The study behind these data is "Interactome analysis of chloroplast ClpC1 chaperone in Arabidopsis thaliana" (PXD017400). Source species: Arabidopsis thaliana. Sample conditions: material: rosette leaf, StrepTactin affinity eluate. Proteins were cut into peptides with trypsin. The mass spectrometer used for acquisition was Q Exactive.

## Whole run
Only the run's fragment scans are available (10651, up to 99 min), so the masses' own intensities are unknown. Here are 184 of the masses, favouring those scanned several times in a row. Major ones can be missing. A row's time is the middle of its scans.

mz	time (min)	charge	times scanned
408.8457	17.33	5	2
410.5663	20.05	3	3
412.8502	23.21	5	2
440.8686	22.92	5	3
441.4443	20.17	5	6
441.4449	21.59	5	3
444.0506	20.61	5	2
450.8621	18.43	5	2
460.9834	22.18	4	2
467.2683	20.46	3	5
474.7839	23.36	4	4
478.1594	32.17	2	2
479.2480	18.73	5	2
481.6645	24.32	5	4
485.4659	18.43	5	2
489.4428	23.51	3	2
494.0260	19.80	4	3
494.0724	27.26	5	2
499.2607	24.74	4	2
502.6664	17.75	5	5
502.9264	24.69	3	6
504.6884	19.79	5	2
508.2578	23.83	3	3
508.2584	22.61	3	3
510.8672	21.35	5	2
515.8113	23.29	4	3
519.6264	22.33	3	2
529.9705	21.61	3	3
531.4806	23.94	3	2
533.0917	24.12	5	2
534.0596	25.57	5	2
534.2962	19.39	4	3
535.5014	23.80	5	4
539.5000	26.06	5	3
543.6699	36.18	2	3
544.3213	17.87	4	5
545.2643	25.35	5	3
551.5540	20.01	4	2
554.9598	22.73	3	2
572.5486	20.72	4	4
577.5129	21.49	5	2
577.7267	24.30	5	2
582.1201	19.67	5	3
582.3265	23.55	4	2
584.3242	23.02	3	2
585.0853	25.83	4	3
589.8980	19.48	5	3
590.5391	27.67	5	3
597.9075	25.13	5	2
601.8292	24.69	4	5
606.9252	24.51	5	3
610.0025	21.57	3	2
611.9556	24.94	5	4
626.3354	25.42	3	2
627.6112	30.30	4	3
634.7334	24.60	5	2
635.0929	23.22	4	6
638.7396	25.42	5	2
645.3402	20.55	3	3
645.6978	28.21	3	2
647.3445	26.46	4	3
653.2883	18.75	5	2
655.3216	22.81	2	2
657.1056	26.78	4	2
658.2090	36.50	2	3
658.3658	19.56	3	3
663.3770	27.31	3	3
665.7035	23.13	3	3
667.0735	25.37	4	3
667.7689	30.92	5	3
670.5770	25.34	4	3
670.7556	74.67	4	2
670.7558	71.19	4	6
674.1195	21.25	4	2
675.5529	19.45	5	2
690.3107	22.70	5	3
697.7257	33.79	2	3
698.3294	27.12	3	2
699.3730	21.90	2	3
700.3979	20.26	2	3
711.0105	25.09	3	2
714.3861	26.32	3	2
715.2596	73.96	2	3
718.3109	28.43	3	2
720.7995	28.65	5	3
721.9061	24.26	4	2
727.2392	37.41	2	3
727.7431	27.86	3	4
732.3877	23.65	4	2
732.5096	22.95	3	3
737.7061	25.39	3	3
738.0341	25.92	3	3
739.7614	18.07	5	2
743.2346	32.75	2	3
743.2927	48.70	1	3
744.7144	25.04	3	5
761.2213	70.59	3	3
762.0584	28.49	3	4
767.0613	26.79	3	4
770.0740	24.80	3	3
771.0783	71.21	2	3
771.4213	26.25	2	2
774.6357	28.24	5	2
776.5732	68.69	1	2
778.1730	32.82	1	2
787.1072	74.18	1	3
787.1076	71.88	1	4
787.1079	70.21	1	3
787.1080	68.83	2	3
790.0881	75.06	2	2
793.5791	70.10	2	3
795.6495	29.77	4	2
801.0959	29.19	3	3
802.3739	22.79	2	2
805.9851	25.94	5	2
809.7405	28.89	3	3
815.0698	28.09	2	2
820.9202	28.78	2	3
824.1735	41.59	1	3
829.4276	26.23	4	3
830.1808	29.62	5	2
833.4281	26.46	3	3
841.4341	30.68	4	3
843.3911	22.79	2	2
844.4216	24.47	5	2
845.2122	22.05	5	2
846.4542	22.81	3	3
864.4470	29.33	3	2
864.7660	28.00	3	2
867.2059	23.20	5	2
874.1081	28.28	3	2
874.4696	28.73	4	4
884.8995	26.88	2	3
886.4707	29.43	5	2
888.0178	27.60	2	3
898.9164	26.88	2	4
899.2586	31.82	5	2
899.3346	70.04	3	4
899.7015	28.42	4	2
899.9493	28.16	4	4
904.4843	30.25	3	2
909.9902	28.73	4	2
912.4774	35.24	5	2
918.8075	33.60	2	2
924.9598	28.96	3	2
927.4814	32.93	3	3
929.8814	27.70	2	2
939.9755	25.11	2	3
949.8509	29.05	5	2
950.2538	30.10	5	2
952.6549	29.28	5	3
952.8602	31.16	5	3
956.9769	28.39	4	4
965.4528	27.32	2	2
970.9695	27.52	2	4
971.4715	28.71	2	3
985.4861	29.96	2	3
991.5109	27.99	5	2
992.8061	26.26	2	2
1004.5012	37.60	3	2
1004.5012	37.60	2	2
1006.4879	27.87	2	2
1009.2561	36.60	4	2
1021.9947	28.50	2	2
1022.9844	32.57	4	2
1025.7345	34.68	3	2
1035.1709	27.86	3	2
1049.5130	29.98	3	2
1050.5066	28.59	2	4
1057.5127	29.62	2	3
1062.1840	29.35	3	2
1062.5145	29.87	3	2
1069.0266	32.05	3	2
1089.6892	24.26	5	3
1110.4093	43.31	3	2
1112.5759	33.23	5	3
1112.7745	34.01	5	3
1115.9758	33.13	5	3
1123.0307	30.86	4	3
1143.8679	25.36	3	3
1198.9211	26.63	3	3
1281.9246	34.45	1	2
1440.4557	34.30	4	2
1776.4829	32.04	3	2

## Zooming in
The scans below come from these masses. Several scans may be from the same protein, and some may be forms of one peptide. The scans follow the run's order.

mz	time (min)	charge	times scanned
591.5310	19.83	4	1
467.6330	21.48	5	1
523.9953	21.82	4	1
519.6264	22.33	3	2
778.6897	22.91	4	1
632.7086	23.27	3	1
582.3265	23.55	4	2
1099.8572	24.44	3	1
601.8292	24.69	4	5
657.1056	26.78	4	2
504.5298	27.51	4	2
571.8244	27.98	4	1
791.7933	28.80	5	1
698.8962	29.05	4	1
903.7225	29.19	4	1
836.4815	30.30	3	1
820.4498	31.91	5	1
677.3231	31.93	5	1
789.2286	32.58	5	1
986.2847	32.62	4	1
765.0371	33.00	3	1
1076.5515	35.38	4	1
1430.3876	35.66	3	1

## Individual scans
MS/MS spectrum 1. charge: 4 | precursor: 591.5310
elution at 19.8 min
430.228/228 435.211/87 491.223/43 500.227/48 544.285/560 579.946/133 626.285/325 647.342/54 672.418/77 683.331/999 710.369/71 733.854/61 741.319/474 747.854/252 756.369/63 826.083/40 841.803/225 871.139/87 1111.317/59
Best candidate: GGRRIGFDLDYDEKDSSYNR (90%)
Peak identities:
m/z 430.228: b8++
m/z 435.211: y7++
m/z 491.223: y8-NH3++
m/z 544.285: b10++
m/z 579.946: b15+++
m/z 626.285: y5
m/z 683.331: b12++
m/z 741.319: y6
m/z 747.854: b13++

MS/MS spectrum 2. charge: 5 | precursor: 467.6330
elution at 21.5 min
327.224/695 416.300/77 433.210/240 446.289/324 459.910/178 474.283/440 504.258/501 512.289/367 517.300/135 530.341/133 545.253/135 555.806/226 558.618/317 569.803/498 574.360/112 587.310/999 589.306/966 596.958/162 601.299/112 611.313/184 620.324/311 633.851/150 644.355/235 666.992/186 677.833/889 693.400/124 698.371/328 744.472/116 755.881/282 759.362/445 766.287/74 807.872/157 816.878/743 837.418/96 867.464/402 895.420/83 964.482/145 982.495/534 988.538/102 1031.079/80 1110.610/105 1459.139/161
Best candidate: RIGFDLDYDEKDSSYNRIK (99%)
Peak identities:
m/z 416.300: y3
m/z 433.210: int IGFD
m/z 446.289: a4
m/z 474.283: b4
m/z 530.341: y4
m/z 555.806: y9++
m/z 589.306: b5
m/z 611.313: y10-H2O++
m/z 620.324: y10++
m/z 677.833: y11++
m/z 693.400: y5
m/z 759.362: y12++
m/z 807.872: y13-H2O++
m/z 816.878: y13++
m/z 867.464: y7
m/z 964.482: y8-H2O
m/z 982.495: y8
m/z 1110.610: y9

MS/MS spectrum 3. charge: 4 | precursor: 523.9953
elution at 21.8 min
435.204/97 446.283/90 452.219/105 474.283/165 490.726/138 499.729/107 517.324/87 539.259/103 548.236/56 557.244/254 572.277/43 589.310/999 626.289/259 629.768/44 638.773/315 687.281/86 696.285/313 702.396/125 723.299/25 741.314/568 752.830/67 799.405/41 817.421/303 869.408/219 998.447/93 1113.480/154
Relative to scan 2, this peptide measures about 241.18 Da lighter. Shared peaks include that scan's b4 and b5. Moved by the same mass, divided by the ion's charge: that scan's y5 to 452.219 (y3 here), y7 to 626.289 (y5 here), y8 to 741.314 (y6 here), y10++ to 499.729 (y8++ here), y11++ to 557.244 (y9++ here).
Best candidate: RIGFDLDYDEKDSSYNR (99%)
Peak identities:
m/z 435.204: y7++
m/z 446.283: a4
m/z 452.219: y3
m/z 474.283: b4
m/z 490.726: y8-H2O++
m/z 499.729: y8++
m/z 539.259: y4
m/z 548.236: y9-H2O++
m/z 557.244: y9++
m/z 572.277: b5-NH3
m/z 589.310: b5
m/z 626.289: y5
m/z 629.768: y10-H2O++
m/z 638.773: y10++
m/z 687.281: y11-H2O++
m/z 696.285: y11++
m/z 702.396: b6
m/z 723.299: y6-H2O
m/z 741.314: y6
m/z 752.830: y12++
m/z 799.405: b7-H2O
m/z 817.421: b7
m/z 869.408: y7
m/z 998.447: y8
m/z 1113.480: y9

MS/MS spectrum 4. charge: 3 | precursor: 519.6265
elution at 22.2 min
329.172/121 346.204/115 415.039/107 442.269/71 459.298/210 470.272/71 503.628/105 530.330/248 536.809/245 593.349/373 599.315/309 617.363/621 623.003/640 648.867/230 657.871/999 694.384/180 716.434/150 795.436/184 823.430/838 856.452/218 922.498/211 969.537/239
Best candidate: EIELRAEVSAIQAK (99%)
Peak identities:
m/z 346.204: y3
m/z 442.269: y4-NH3
m/z 459.298: y4
m/z 470.272: int ELRA
m/z 530.330: y5
m/z 536.809: y10++
m/z 593.349: y11++
m/z 617.363: y6
m/z 648.867: y12-H2O++
m/z 657.871: y12++
m/z 694.384: b6-H2O
m/z 716.434: y7
m/z 823.430: b7-H2O
m/z 922.498: b8-H2O

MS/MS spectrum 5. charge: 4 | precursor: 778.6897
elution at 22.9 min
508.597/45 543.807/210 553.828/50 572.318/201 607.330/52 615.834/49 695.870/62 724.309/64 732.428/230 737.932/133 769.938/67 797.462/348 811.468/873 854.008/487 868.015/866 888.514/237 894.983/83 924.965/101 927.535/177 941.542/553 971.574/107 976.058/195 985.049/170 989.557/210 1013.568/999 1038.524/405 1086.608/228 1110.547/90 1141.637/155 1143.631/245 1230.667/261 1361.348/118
Best candidate: ARVGLKNPNRPIASFIFSGPTGVGKSELAK (90%)
Peak identities:
m/z 543.807: y11++
m/z 553.828: b10++
m/z 572.318: y12++
m/z 607.330: y13-NH3++
m/z 615.834: y13++
m/z 732.428: y7
m/z 737.932: b14++
m/z 811.468: b15++
m/z 868.015: b16++
m/z 888.514: y9
m/z 941.542: b17++
m/z 976.058: b18-H2O++
m/z 985.049: b18++
m/z 989.557: y10
m/z 1013.568: b19++
m/z 1086.608: y11
m/z 1143.631: y12
m/z 1230.667: y13

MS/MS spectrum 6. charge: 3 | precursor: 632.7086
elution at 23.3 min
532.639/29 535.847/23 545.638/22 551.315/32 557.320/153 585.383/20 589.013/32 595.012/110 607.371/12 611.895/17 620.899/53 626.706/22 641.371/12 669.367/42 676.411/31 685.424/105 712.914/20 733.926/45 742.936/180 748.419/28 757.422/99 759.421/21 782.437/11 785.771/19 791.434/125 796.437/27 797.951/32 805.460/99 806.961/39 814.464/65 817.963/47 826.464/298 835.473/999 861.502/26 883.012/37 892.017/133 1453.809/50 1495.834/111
Best candidate: IIGQDEAVKAISRAIRR (99%)
Peak identities:
m/z 535.847: y9++
m/z 557.320: y15+++
m/z 585.383: y10++
m/z 595.012: y16+++
m/z 611.895: y11-H2O++
m/z 620.899: y11++
m/z 626.706: precursor-H2O+++
m/z 676.411: y12-H2O++
m/z 685.424: y12++
m/z 733.926: y13-H2O++
m/z 742.936: y13++
m/z 797.951: y14-H2O++
m/z 806.961: y14++
m/z 826.464: y15-H2O++
m/z 835.473: y15++
m/z 861.502: b16++
m/z 883.012: y16-H2O++
m/z 892.017: y16++

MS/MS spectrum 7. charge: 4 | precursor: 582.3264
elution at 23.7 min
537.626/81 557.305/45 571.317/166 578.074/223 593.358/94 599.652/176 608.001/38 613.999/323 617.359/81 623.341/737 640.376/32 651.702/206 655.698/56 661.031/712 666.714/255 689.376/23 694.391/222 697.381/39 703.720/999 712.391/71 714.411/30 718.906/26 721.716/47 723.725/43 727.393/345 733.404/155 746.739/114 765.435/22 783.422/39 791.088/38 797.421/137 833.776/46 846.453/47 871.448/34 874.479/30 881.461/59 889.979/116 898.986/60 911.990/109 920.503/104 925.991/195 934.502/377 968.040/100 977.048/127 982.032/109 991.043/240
Best candidate: AGTLRDREIELRAEVSAIQAK (95%)
Peak identities:
m/z 537.626: b14+++
m/z 578.074: precursor-NH3++++
m/z 593.358: y11++
m/z 599.652: b16+++
m/z 617.359: y6
m/z 623.341: b17+++
m/z 661.031: b18+++
m/z 697.381: b12-NH3++
m/z 703.720: b19+++
m/z 714.411: y13++
m/z 727.393: b20+++
m/z 733.404: y19+++
m/z 797.421: b14-NH3++
m/z 846.453: b15-H2O++
m/z 881.461: b8-H2O
m/z 889.979: b16-H2O++
m/z 898.986: b16++
m/z 925.991: b17-NH3++
m/z 934.502: b17++
m/z 982.032: b18-H2O++
m/z 991.043: b18++

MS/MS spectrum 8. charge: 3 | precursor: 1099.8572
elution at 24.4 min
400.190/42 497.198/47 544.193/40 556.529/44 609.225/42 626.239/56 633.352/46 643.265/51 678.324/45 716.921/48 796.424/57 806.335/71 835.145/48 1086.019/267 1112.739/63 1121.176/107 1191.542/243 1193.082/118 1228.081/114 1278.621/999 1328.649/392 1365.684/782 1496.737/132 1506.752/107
Best candidate: VGENNEVTANVGGGSSSNKMPTLEEYGTNLTK (90%)
Peak identities:
m/z 400.190: b4
m/z 497.198: b5-NH3
m/z 626.239: b6-NH3
m/z 633.352: y6
m/z 643.265: b6
m/z 796.424: y7
m/z 1086.019: y21++
m/z 1228.081: y24++
m/z 1278.621: y25++
m/z 1365.684: y12
m/z 1496.737: y13

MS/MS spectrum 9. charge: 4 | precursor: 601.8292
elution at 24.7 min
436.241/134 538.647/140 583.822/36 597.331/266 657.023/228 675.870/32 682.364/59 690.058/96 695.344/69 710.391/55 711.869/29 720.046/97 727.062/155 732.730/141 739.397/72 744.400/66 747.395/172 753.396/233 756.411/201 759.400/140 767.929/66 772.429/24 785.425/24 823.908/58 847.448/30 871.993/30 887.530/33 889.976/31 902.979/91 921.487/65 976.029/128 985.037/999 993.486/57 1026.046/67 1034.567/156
Best candidate: HAQVPEEARELEKELRQITK (99%)
Peak identities:
m/z 538.647: y13+++
m/z 597.331: precursor-H2O++++
m/z 657.023: y16+++
m/z 690.058: y17+++
m/z 695.344: b12++
m/z 732.730: y18+++
m/z 753.396: b19+++
m/z 756.411: y19+++
m/z 759.400: b13++
m/z 823.908: b14++
m/z 871.993: y14++
m/z 887.530: y7
m/z 976.029: y16-H2O++
m/z 985.037: y16++
m/z 1026.046: y17-NH3++
m/z 1034.567: y17++

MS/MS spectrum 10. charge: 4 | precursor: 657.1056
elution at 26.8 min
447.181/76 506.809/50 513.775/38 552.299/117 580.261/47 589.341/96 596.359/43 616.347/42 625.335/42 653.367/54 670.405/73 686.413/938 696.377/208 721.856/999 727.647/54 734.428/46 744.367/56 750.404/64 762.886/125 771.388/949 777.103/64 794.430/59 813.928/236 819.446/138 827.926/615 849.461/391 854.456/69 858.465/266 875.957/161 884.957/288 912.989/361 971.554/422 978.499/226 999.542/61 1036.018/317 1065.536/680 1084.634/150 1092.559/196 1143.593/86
Best candidate: KVITLDMGLLVAGTKYRGEFEER (90%)
Peak identities:
m/z 552.299: y14+++
m/z 580.261: y4
m/z 670.405: b6
m/z 721.856: y12++
m/z 762.886: y13-NH3++
m/z 771.388: y13++
m/z 827.926: y14++
m/z 858.465: b8
m/z 875.957: y15-NH3++
m/z 912.989: y16++
m/z 971.554: b9
m/z 978.499: y17++
m/z 1036.018: y18++
m/z 1084.634: b10
m/z 1092.559: y19++

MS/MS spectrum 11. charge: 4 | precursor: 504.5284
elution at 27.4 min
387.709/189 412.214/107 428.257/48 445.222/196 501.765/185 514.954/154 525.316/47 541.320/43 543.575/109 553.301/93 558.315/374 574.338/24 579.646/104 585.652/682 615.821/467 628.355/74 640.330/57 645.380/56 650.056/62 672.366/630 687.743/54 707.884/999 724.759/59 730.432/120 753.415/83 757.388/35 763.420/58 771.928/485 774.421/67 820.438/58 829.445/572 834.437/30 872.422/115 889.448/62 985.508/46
Best candidate: FLPDKAIDLIDEAGSRVR (99%)
Peak identities:
m/z 387.709: y7++
m/z 412.214: int PDKA
m/z 445.222: y8++
m/z 501.765: y9++
m/z 514.954: y14+++
m/z 553.301: y15+++
m/z 558.315: y10++
m/z 574.338: y5
m/z 585.652: y16+++
m/z 615.821: y11++
m/z 628.355: y6-NH3
m/z 640.330: int PDKAID
m/z 645.380: y6
m/z 672.366: b6
m/z 707.884: y13++
m/z 757.388: y7-NH3
m/z 763.420: y14-NH3++
m/z 771.928: y14++
m/z 774.421: y7
m/z 820.438: y15-H2O++
m/z 829.445: y15++
m/z 872.422: y8-NH3
m/z 889.448: y8
m/z 985.508: y9-NH3

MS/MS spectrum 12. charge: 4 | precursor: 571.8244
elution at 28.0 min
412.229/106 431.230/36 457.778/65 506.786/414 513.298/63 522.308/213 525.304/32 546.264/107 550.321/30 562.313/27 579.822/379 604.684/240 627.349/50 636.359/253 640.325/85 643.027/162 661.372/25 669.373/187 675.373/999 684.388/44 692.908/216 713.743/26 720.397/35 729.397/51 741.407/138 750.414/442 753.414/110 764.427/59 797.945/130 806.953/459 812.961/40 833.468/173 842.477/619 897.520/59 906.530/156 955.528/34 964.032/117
Relative to scan 11, this peptide measures about 269.18 Da heavier. Moved by the same mass, divided by the ion's charge: scan 11's y7++ to 522.308 (y9++ here), y8++ to 579.822 (y10++ here), y9++ to 636.359 (y11++ here), y10++ to 692.908 (y12++ here), y11++ to 750.414 (y13++ here).
Best candidate: FLPDKAIDLIDEAGSRVRLR (99%)
Peak identities:
m/z 457.778: y8++
m/z 506.786: y18++++
m/z 513.298: y9-H2O++
m/z 522.308: y9++
m/z 525.304: int PDKAI
m/z 579.822: y10++
m/z 604.684: y16+++
m/z 627.349: y11-H2O++
m/z 636.359: y11++
m/z 640.325: int PDKAID
m/z 643.027: y17+++
m/z 675.373: y18+++
m/z 684.388: y12-NH3++
m/z 692.908: y12++
m/z 741.407: y13-H2O++
m/z 750.414: y13++
m/z 797.945: y14-H2O++
m/z 806.953: y14++
m/z 833.468: y15-H2O++
m/z 842.477: y15++
m/z 897.520: y8-NH3
m/z 906.530: y16++
m/z 955.528: y17-NH3++
m/z 964.032: y17++

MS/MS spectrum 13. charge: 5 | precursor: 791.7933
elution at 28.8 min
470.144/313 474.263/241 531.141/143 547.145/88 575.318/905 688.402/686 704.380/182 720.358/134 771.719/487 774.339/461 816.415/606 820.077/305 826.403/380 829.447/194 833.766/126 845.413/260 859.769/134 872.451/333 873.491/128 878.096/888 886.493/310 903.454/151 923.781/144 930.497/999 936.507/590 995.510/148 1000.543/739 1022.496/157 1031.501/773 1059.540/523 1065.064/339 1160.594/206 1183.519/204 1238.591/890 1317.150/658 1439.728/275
Best candidate: LDMSEFMERHTVSKLIGSPPGYVGYTEGGQLTEAVR (90%)
Peak identities:
m/z 474.263: y4
m/z 575.318: y5
m/z 688.402: y6
m/z 720.358: b19+++
m/z 771.719: b21+++
m/z 873.491: y8
m/z 878.096: b24+++
m/z 930.497: y9
m/z 1022.496: b18-H2O++
m/z 1031.501: b18++
m/z 1059.540: y10
m/z 1160.594: y11
m/z 1238.591: b22++

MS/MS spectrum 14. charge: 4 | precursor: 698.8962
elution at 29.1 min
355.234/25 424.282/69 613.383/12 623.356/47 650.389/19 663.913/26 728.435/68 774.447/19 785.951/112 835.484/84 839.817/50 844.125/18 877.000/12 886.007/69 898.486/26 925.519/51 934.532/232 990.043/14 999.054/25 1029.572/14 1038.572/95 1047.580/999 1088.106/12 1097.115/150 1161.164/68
Best candidate: FQPVKVPEPTVDETIQILKGLRER (99%)
Peak identities:
m/z 355.234: int IQI
m/z 623.356: y16+++
m/z 650.389: int PVKVPE
m/z 663.913: y11++
m/z 728.435: y12++
m/z 774.447: y20+++
m/z 785.951: y13++
m/z 835.484: y14++
m/z 839.817: y22+++
m/z 877.000: y15-H2O++
m/z 886.007: y15++
m/z 925.519: b8
m/z 934.532: y16++
m/z 990.043: y17-H2O++
m/z 999.054: y17++
m/z 1038.572: y18-H2O++
m/z 1047.580: y18++
m/z 1088.106: y19-H2O++
m/z 1097.115: y19++
m/z 1161.164: y20++

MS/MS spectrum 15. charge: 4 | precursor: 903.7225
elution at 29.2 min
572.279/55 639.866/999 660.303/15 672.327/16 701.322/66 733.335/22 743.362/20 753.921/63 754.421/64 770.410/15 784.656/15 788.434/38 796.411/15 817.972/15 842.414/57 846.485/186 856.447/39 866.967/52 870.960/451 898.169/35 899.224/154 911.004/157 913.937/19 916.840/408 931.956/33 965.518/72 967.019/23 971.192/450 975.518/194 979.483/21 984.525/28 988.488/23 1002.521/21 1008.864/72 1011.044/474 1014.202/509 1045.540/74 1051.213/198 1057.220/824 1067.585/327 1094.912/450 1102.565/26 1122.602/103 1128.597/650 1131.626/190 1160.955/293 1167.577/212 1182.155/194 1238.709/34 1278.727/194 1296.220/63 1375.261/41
Best candidate: MPTLEEYGTNLTKLAEEGKLDPVVGRQPQIER (99%)
Peak identities:
m/z 572.279: b5
m/z 639.866: y11++
m/z 701.322: b6
m/z 733.335: int PTLEEY
m/z 753.921: y13++
m/z 754.421: y13++ isotope
m/z 770.410: y6
m/z 788.434: y21+++
m/z 796.411: b14++
m/z 817.972: y14++
m/z 846.485: y15++
m/z 870.960: y31++++
m/z 899.224: precursor-H2O++++
m/z 911.004: y16++
m/z 916.840: y25+++
m/z 965.518: y8-H2O
m/z 967.019: y17-NH3++
m/z 971.192: y26+++
m/z 975.518: y17++
m/z 1002.521: y18-NH3++
m/z 1011.044: y18++
m/z 1014.202: y27+++
m/z 1057.220: y28+++
m/z 1067.585: y19++
m/z 1094.912: y29+++
m/z 1128.597: y30+++
m/z 1131.626: y20++
m/z 1160.955: y31+++
m/z 1167.577: b21++
m/z 1182.155: y21++
m/z 1238.709: y22++
m/z 1278.727: y11

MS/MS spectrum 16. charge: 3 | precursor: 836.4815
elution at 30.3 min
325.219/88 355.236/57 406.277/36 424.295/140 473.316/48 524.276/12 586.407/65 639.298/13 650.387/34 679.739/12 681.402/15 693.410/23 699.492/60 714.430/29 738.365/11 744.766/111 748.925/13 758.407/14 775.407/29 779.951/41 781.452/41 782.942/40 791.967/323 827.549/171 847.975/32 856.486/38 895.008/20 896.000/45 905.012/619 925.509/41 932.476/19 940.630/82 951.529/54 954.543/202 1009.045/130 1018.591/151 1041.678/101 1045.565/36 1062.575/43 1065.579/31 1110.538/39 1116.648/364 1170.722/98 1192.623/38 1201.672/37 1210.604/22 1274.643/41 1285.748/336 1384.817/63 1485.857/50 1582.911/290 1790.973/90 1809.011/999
Against scan 14, the neutral mass is about 285.13 Da lighter. Recurring here: that scan's b8. Moved by the same mass, divided by the ion's charge: scan 14's y16++ to 791.967 (y14++ here), y17++ to 856.486 (y15++ here), y18++ to 905.012 (y16++ here), y19++ to 954.543 (y17++ here), y20++ to 1018.591 (y18++ here).
Best candidate: FQPVKVPEPTVDETIQILKGLR (99%)
Peak identities:
m/z 355.236: int IQI
m/z 424.295: int PVKV
m/z 473.316: y4
m/z 524.276: int PEPTV
m/z 586.407: y5
m/z 639.298: int PEPTVD
m/z 650.387: int PVKVPE
m/z 681.402: b6-H2O
m/z 699.492: y6
m/z 744.766: y20+++
m/z 775.407: b14-H2O++
m/z 782.942: y14-H2O++
m/z 791.967: y14++
m/z 827.549: y7
m/z 847.975: y15-NH3++
m/z 856.486: y15++
m/z 896.000: y16-H2O++
m/z 905.012: y16++
m/z 925.509: b8
m/z 940.630: y8
m/z 954.543: y17++
m/z 1009.045: b18-H2O++
m/z 1018.591: y18++
m/z 1041.678: y9
m/z 1116.648: y20++
m/z 1170.722: y10
m/z 1285.748: y11
m/z 1384.817: y12
m/z 1485.857: y13
m/z 1582.911: y14
m/z 1790.973: y16-H2O
m/z 1809.011: y16

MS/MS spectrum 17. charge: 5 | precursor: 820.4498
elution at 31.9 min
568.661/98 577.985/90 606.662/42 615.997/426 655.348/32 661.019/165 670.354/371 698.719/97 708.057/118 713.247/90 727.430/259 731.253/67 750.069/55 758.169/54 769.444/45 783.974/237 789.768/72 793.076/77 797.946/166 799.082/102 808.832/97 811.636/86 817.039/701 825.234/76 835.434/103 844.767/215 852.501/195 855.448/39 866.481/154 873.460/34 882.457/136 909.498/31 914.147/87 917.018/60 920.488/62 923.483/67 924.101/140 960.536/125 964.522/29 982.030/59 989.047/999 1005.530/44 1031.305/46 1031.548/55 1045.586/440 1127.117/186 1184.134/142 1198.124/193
Best candidate: RVLELSLEEARQLGHNYIGSEHLLLGLLREGEGVAAR (90%)
Peak identities:
m/z 568.661: y16+++
m/z 577.985: b15+++
m/z 615.997: b16+++
m/z 670.354: b17+++
m/z 708.057: b18+++
m/z 727.430: y14++
m/z 769.444: b13++
m/z 783.974: y15++
m/z 789.768: y22+++
m/z 797.946: b14++
m/z 799.082: b21+++
m/z 817.039: precursor-NH3^5
m/z 844.767: b22+++
m/z 852.501: y16++
m/z 866.481: b15++
m/z 882.457: b23+++
m/z 917.018: y17++
m/z 923.483: b16++
m/z 960.536: y18++
m/z 989.047: y19++
m/z 1045.586: y20++
m/z 1127.117: y21++
m/z 1184.134: y22++
m/z 1198.124: b21++

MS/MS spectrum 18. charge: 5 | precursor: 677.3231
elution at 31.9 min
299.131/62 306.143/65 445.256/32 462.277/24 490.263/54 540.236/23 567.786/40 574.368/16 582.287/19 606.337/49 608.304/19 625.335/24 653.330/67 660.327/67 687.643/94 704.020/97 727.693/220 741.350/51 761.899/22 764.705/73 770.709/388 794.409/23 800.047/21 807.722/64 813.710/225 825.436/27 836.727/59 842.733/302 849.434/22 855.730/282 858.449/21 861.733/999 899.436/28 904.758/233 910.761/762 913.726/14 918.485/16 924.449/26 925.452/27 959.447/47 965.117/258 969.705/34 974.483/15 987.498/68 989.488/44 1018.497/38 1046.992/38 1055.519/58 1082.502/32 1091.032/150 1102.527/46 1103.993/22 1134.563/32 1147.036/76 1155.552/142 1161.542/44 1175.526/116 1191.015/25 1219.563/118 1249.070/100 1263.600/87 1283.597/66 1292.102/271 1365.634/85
Best candidate: ALAAYYFGSEEAMIRLDMSEFMERHTVSK (90%)
Peak identities:
m/z 306.143: int AAY
m/z 490.263: b5
m/z 567.786: y9++
m/z 625.335: a6
m/z 653.330: b6
m/z 660.327: y16+++
m/z 704.020: y17+++
m/z 727.693: y18+++
m/z 741.350: y12++
m/z 770.709: y19+++
m/z 813.710: y20+++
m/z 842.733: y21+++
m/z 861.733: y22+++
m/z 910.761: y23+++
m/z 924.449: y15-H2O++
m/z 965.117: y24+++
m/z 987.498: y8
m/z 1046.992: y17-NH3++
m/z 1055.519: y17++
m/z 1082.502: y18-NH3++
m/z 1091.032: y18++
m/z 1134.563: y9
m/z 1147.036: y19-NH3++
m/z 1155.552: y19++
m/z 1263.600: y10
m/z 1283.597: y22-NH3++
m/z 1292.102: y22++
m/z 1365.634: y23++

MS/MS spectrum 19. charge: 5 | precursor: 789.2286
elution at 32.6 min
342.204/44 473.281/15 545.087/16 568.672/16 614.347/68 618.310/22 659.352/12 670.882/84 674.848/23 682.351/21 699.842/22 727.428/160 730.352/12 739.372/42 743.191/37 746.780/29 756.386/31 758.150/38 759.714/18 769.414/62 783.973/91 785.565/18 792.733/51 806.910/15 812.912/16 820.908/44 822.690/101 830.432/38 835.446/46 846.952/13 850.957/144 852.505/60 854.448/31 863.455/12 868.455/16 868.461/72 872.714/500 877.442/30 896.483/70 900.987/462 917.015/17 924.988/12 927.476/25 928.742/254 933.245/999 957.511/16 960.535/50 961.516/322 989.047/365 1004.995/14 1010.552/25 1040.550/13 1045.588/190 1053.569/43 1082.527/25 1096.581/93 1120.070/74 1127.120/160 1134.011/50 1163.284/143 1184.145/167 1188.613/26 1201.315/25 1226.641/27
Against scan 17, this peptide measures about 156.11 Da lighter. The peaks in common include scan 17's y16++, y16+++, y17++, y18++, y19++, y20++, y21++ and y22++. Moved by the same mass, divided by the ion's charge: scan 17's b21++ to 1120.070 (b20++ here), b22+++ to 792.733 (b21+++ here), b23+++ to 830.432 (b22+++ here).
Best candidate: VLELSLEEARQLGHNYIGSEHLLLGLLREGEGVAAR (99%)
Peak identities:
m/z 342.204: b3
m/z 473.281: y5
m/z 568.672: y16+++
m/z 614.347: y12++
m/z 659.352: y7
m/z 670.882: y13++
m/z 727.428: y14++
m/z 769.414: y35^5
m/z 783.973: y15++
m/z 792.733: b21+++
m/z 830.432: b22+++
m/z 835.446: y23+++
m/z 852.505: y16++
m/z 854.448: y24+++
m/z 917.015: y17++
m/z 927.476: y9-NH3
m/z 960.535: y18++
m/z 989.047: y19++
m/z 1010.552: y28+++
m/z 1040.550: y10-NH3
m/z 1045.588: y20++
m/z 1053.569: y29+++
m/z 1096.581: y30+++
m/z 1120.070: b20++
m/z 1127.120: y21++
m/z 1163.284: y32+++
m/z 1184.145: y22++
m/z 1188.613: b21++

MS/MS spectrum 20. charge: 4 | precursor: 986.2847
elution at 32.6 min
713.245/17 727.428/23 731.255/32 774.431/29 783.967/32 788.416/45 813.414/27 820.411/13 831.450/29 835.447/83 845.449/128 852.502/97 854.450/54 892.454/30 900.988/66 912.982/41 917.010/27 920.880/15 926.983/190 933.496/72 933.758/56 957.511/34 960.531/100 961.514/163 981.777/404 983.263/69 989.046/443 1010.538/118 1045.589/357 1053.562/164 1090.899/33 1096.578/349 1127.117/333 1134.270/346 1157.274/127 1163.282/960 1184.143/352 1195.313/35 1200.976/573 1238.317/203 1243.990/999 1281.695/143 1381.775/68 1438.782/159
The same neutral mass as scan 19, at another charge and at about the same time. Shared peaks include scan 19's y21++, y22++, y23+++, y24+++, y28+++, y29+++, y30+++ and y32+++.
Best candidate: VLELSLEEARQLGHNYIGSEHLLLGLLREGEGVAAR (99%)
Peak identities:
m/z 727.428: y14++
m/z 783.967: y15++
m/z 788.416: b14++
m/z 835.447: y23+++
m/z 845.449: b15++
m/z 852.502: y16++
m/z 854.450: y24+++
m/z 900.988: y33++++
m/z 917.010: y17++
m/z 926.983: b16++
m/z 960.531: y18++
m/z 961.514: y35++++
m/z 981.777: precursor-H2O++++
m/z 989.046: y19++
m/z 1010.538: y28+++
m/z 1045.589: y20++
m/z 1053.562: y29+++
m/z 1096.578: y30+++
m/z 1127.117: y21++
m/z 1134.270: y31+++
m/z 1157.274: b31+++
m/z 1163.282: y32+++
m/z 1184.143: y22++
m/z 1200.976: y33+++
m/z 1243.990: y34+++
m/z 1281.695: y35+++
m/z 1381.775: b12
m/z 1438.782: b13

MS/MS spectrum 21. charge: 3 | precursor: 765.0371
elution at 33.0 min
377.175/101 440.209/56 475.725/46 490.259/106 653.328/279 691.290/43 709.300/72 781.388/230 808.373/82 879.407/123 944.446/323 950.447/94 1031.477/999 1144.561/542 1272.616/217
Best candidate: YTDESLVAAAQLSYQYISDR (99%)
Peak identities:
m/z 377.175: y3
m/z 490.259: y4
m/z 653.328: y5
m/z 691.290: b6-H2O
m/z 709.300: b6
m/z 781.388: y6
m/z 808.373: b7
m/z 879.407: b8
m/z 944.446: y7
m/z 950.447: b9
m/z 1031.477: y8
m/z 1144.561: y9
m/z 1272.616: y10

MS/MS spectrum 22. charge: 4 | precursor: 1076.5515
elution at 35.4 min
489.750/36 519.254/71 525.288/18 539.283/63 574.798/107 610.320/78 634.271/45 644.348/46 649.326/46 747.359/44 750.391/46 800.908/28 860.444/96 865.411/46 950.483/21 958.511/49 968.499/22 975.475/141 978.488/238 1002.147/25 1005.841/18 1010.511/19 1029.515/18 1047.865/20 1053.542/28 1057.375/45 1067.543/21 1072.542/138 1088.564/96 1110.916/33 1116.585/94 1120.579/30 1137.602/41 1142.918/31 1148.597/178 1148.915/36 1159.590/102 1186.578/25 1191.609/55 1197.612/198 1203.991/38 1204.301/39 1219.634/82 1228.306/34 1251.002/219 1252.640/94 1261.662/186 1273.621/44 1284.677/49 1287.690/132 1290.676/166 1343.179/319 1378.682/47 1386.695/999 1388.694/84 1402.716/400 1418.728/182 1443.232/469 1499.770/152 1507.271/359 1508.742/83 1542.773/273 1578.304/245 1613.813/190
Best candidate: LRYTDESLVAAAQLSYQYISDRFLPDKAIDLIDEAGSR (99%)
Peak identities:
m/z 489.750: b8++
m/z 519.254: y5
m/z 539.283: b9++
m/z 574.798: b10++
m/z 610.320: b11++
m/z 634.271: y6
m/z 644.348: y12++
m/z 649.326: b5
m/z 747.359: y7
m/z 750.391: y14++
m/z 800.908: b15-H2O++
m/z 860.444: y8
m/z 865.411: b7
m/z 958.511: y17++
m/z 975.475: y9
m/z 978.488: b8
m/z 1072.542: b28+++
m/z 1088.564: y10
m/z 1148.597: b10
m/z 1159.590: y11
m/z 1197.612: y21++
m/z 1219.634: b11
m/z 1252.640: y22-H2O++
m/z 1261.662: y22++
m/z 1273.621: b12-NH3
m/z 1287.690: y12
m/z 1290.676: b12
m/z 1343.179: y23++
m/z 1386.695: y24++
m/z 1402.716: y13
m/z 1418.728: b13
m/z 1443.232: y25++
m/z 1499.770: y14
m/z 1507.271: y26++
m/z 1508.742: b26++
m/z 1542.773: y27++
m/z 1578.304: y28++
m/z 1613.813: y29++

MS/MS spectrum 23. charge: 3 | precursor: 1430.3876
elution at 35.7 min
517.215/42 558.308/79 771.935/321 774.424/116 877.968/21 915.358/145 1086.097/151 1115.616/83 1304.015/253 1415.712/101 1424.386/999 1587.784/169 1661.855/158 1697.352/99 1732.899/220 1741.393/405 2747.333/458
Compared with scan 11, the neutral mass is about 2274.06 Da heavier. The peaks in common include scan 11's y7, y10++ and y14++.
Best candidate: YTDESLVAAAQLSYQYISDRFLPDKAIDLIDEAGSRVR (60%)
Peak identities:
m/z 558.308: y10++
m/z 771.935: y14++
m/z 774.424: y7
m/z 877.968: y16++
m/z 1086.097: y19++
m/z 1115.616: y10
m/z 1304.015: y35+++
m/z 1424.386: precursor-H2O+++
m/z 1587.784: b28++
m/z 1661.855: y29-NH3++
m/z 1697.352: y30-NH3++
m/z 1732.899: y31-NH3++
m/z 1741.393: y31++
m/z 2747.333: b24

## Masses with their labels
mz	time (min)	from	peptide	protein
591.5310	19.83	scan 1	GGRRIGFDLDYDEKDSSYNR	CLPC1
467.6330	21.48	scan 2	RIGFDLDYDEKDSSYNRIK	CLPC1
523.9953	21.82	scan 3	RIGFDLDYDEKDSSYNR	CLPC1
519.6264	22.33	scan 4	EIELRAEVSAIQAK	CLPC1
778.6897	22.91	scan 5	ARVGLKNPNRPIASFIFSGPTGVGKSELAK	CLPC1 (or a close relative)
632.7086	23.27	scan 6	IIGQDEAVKAISRAIRR	CLPC1
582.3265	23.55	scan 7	AGTLRDREIELRAEVSAIQAK	CLPC1
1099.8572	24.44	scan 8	VGENNEVTANVGGGSSSNKMPTLEEYGTNLTK	CLPC1
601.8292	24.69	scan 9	HAQVPEEARELEKELRQITK	CLPC1
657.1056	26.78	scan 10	KVITLDMGLLVAGTKYRGEFEER	CLPC1
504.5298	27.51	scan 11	FLPDKAIDLIDEAGSRVR	CLPC1 (or a close relative)
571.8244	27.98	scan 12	FLPDKAIDLIDEAGSRVRLR	CLPC1 (or a close relative)
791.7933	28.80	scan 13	LDMSEFMERHTVSKLIGSPPGYVGYTEGGQLTEAVR	CLPC1 (or a close relative)
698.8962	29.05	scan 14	FQPVKVPEPTVDETIQILKGLRER	CLPC1
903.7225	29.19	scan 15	MPTLEEYGTNLTKLAEEGKLDPVVGRQPQIER	CLPC1 (or a close relative)
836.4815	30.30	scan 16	FQPVKVPEPTVDETIQILKGLR	CLPC1
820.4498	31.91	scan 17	RVLELSLEEARQLGHNYIGSEHLLLGLLREGEGVAAR	CLPC1 (or a close relative)
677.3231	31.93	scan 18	ALAAYYFGSEEAMIRLDMSEFMERHTVSK	CLPC1 (or a close relative)
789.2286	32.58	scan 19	VLELSLEEARQLGHNYIGSEHLLLGLLREGEGVAAR	CLPC1 (or a close relative)
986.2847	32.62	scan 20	VLELSLEEARQLGHNYIGSEHLLLGLLREGEGVAAR	CLPC1 (or a close relative)
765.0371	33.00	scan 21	YTDESLVAAAQLSYQYISDR	CLPC1
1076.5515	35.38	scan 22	LRYTDESLVAAAQLSYQYISDRFLPDKAIDLIDEAGSR	CLPC1
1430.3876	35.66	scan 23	YTDESLVAAAQLSYQYISDRFLPDKAIDLIDEAGSRVR (uncertain)	CLPC1, if the peptide is right

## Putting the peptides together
- Scans 1, 2, 3, 4, 5, 6, 7, 8, 9, 10, 11, 12, 13, 14, 15, 16, 17, 18, 19, 20, 21 and 22: 21 peptides of Chaperone protein ClpC1, chloroplastic (CLPC1, Q9FI56). These scans cover residues 179-215, 235-285, 332-354, 428-451, 458-519, 533-553, 610-707 and 768-789 of its 929 residues. 8 of the peptides could also come from a close relative. Scan 23 may belong here too.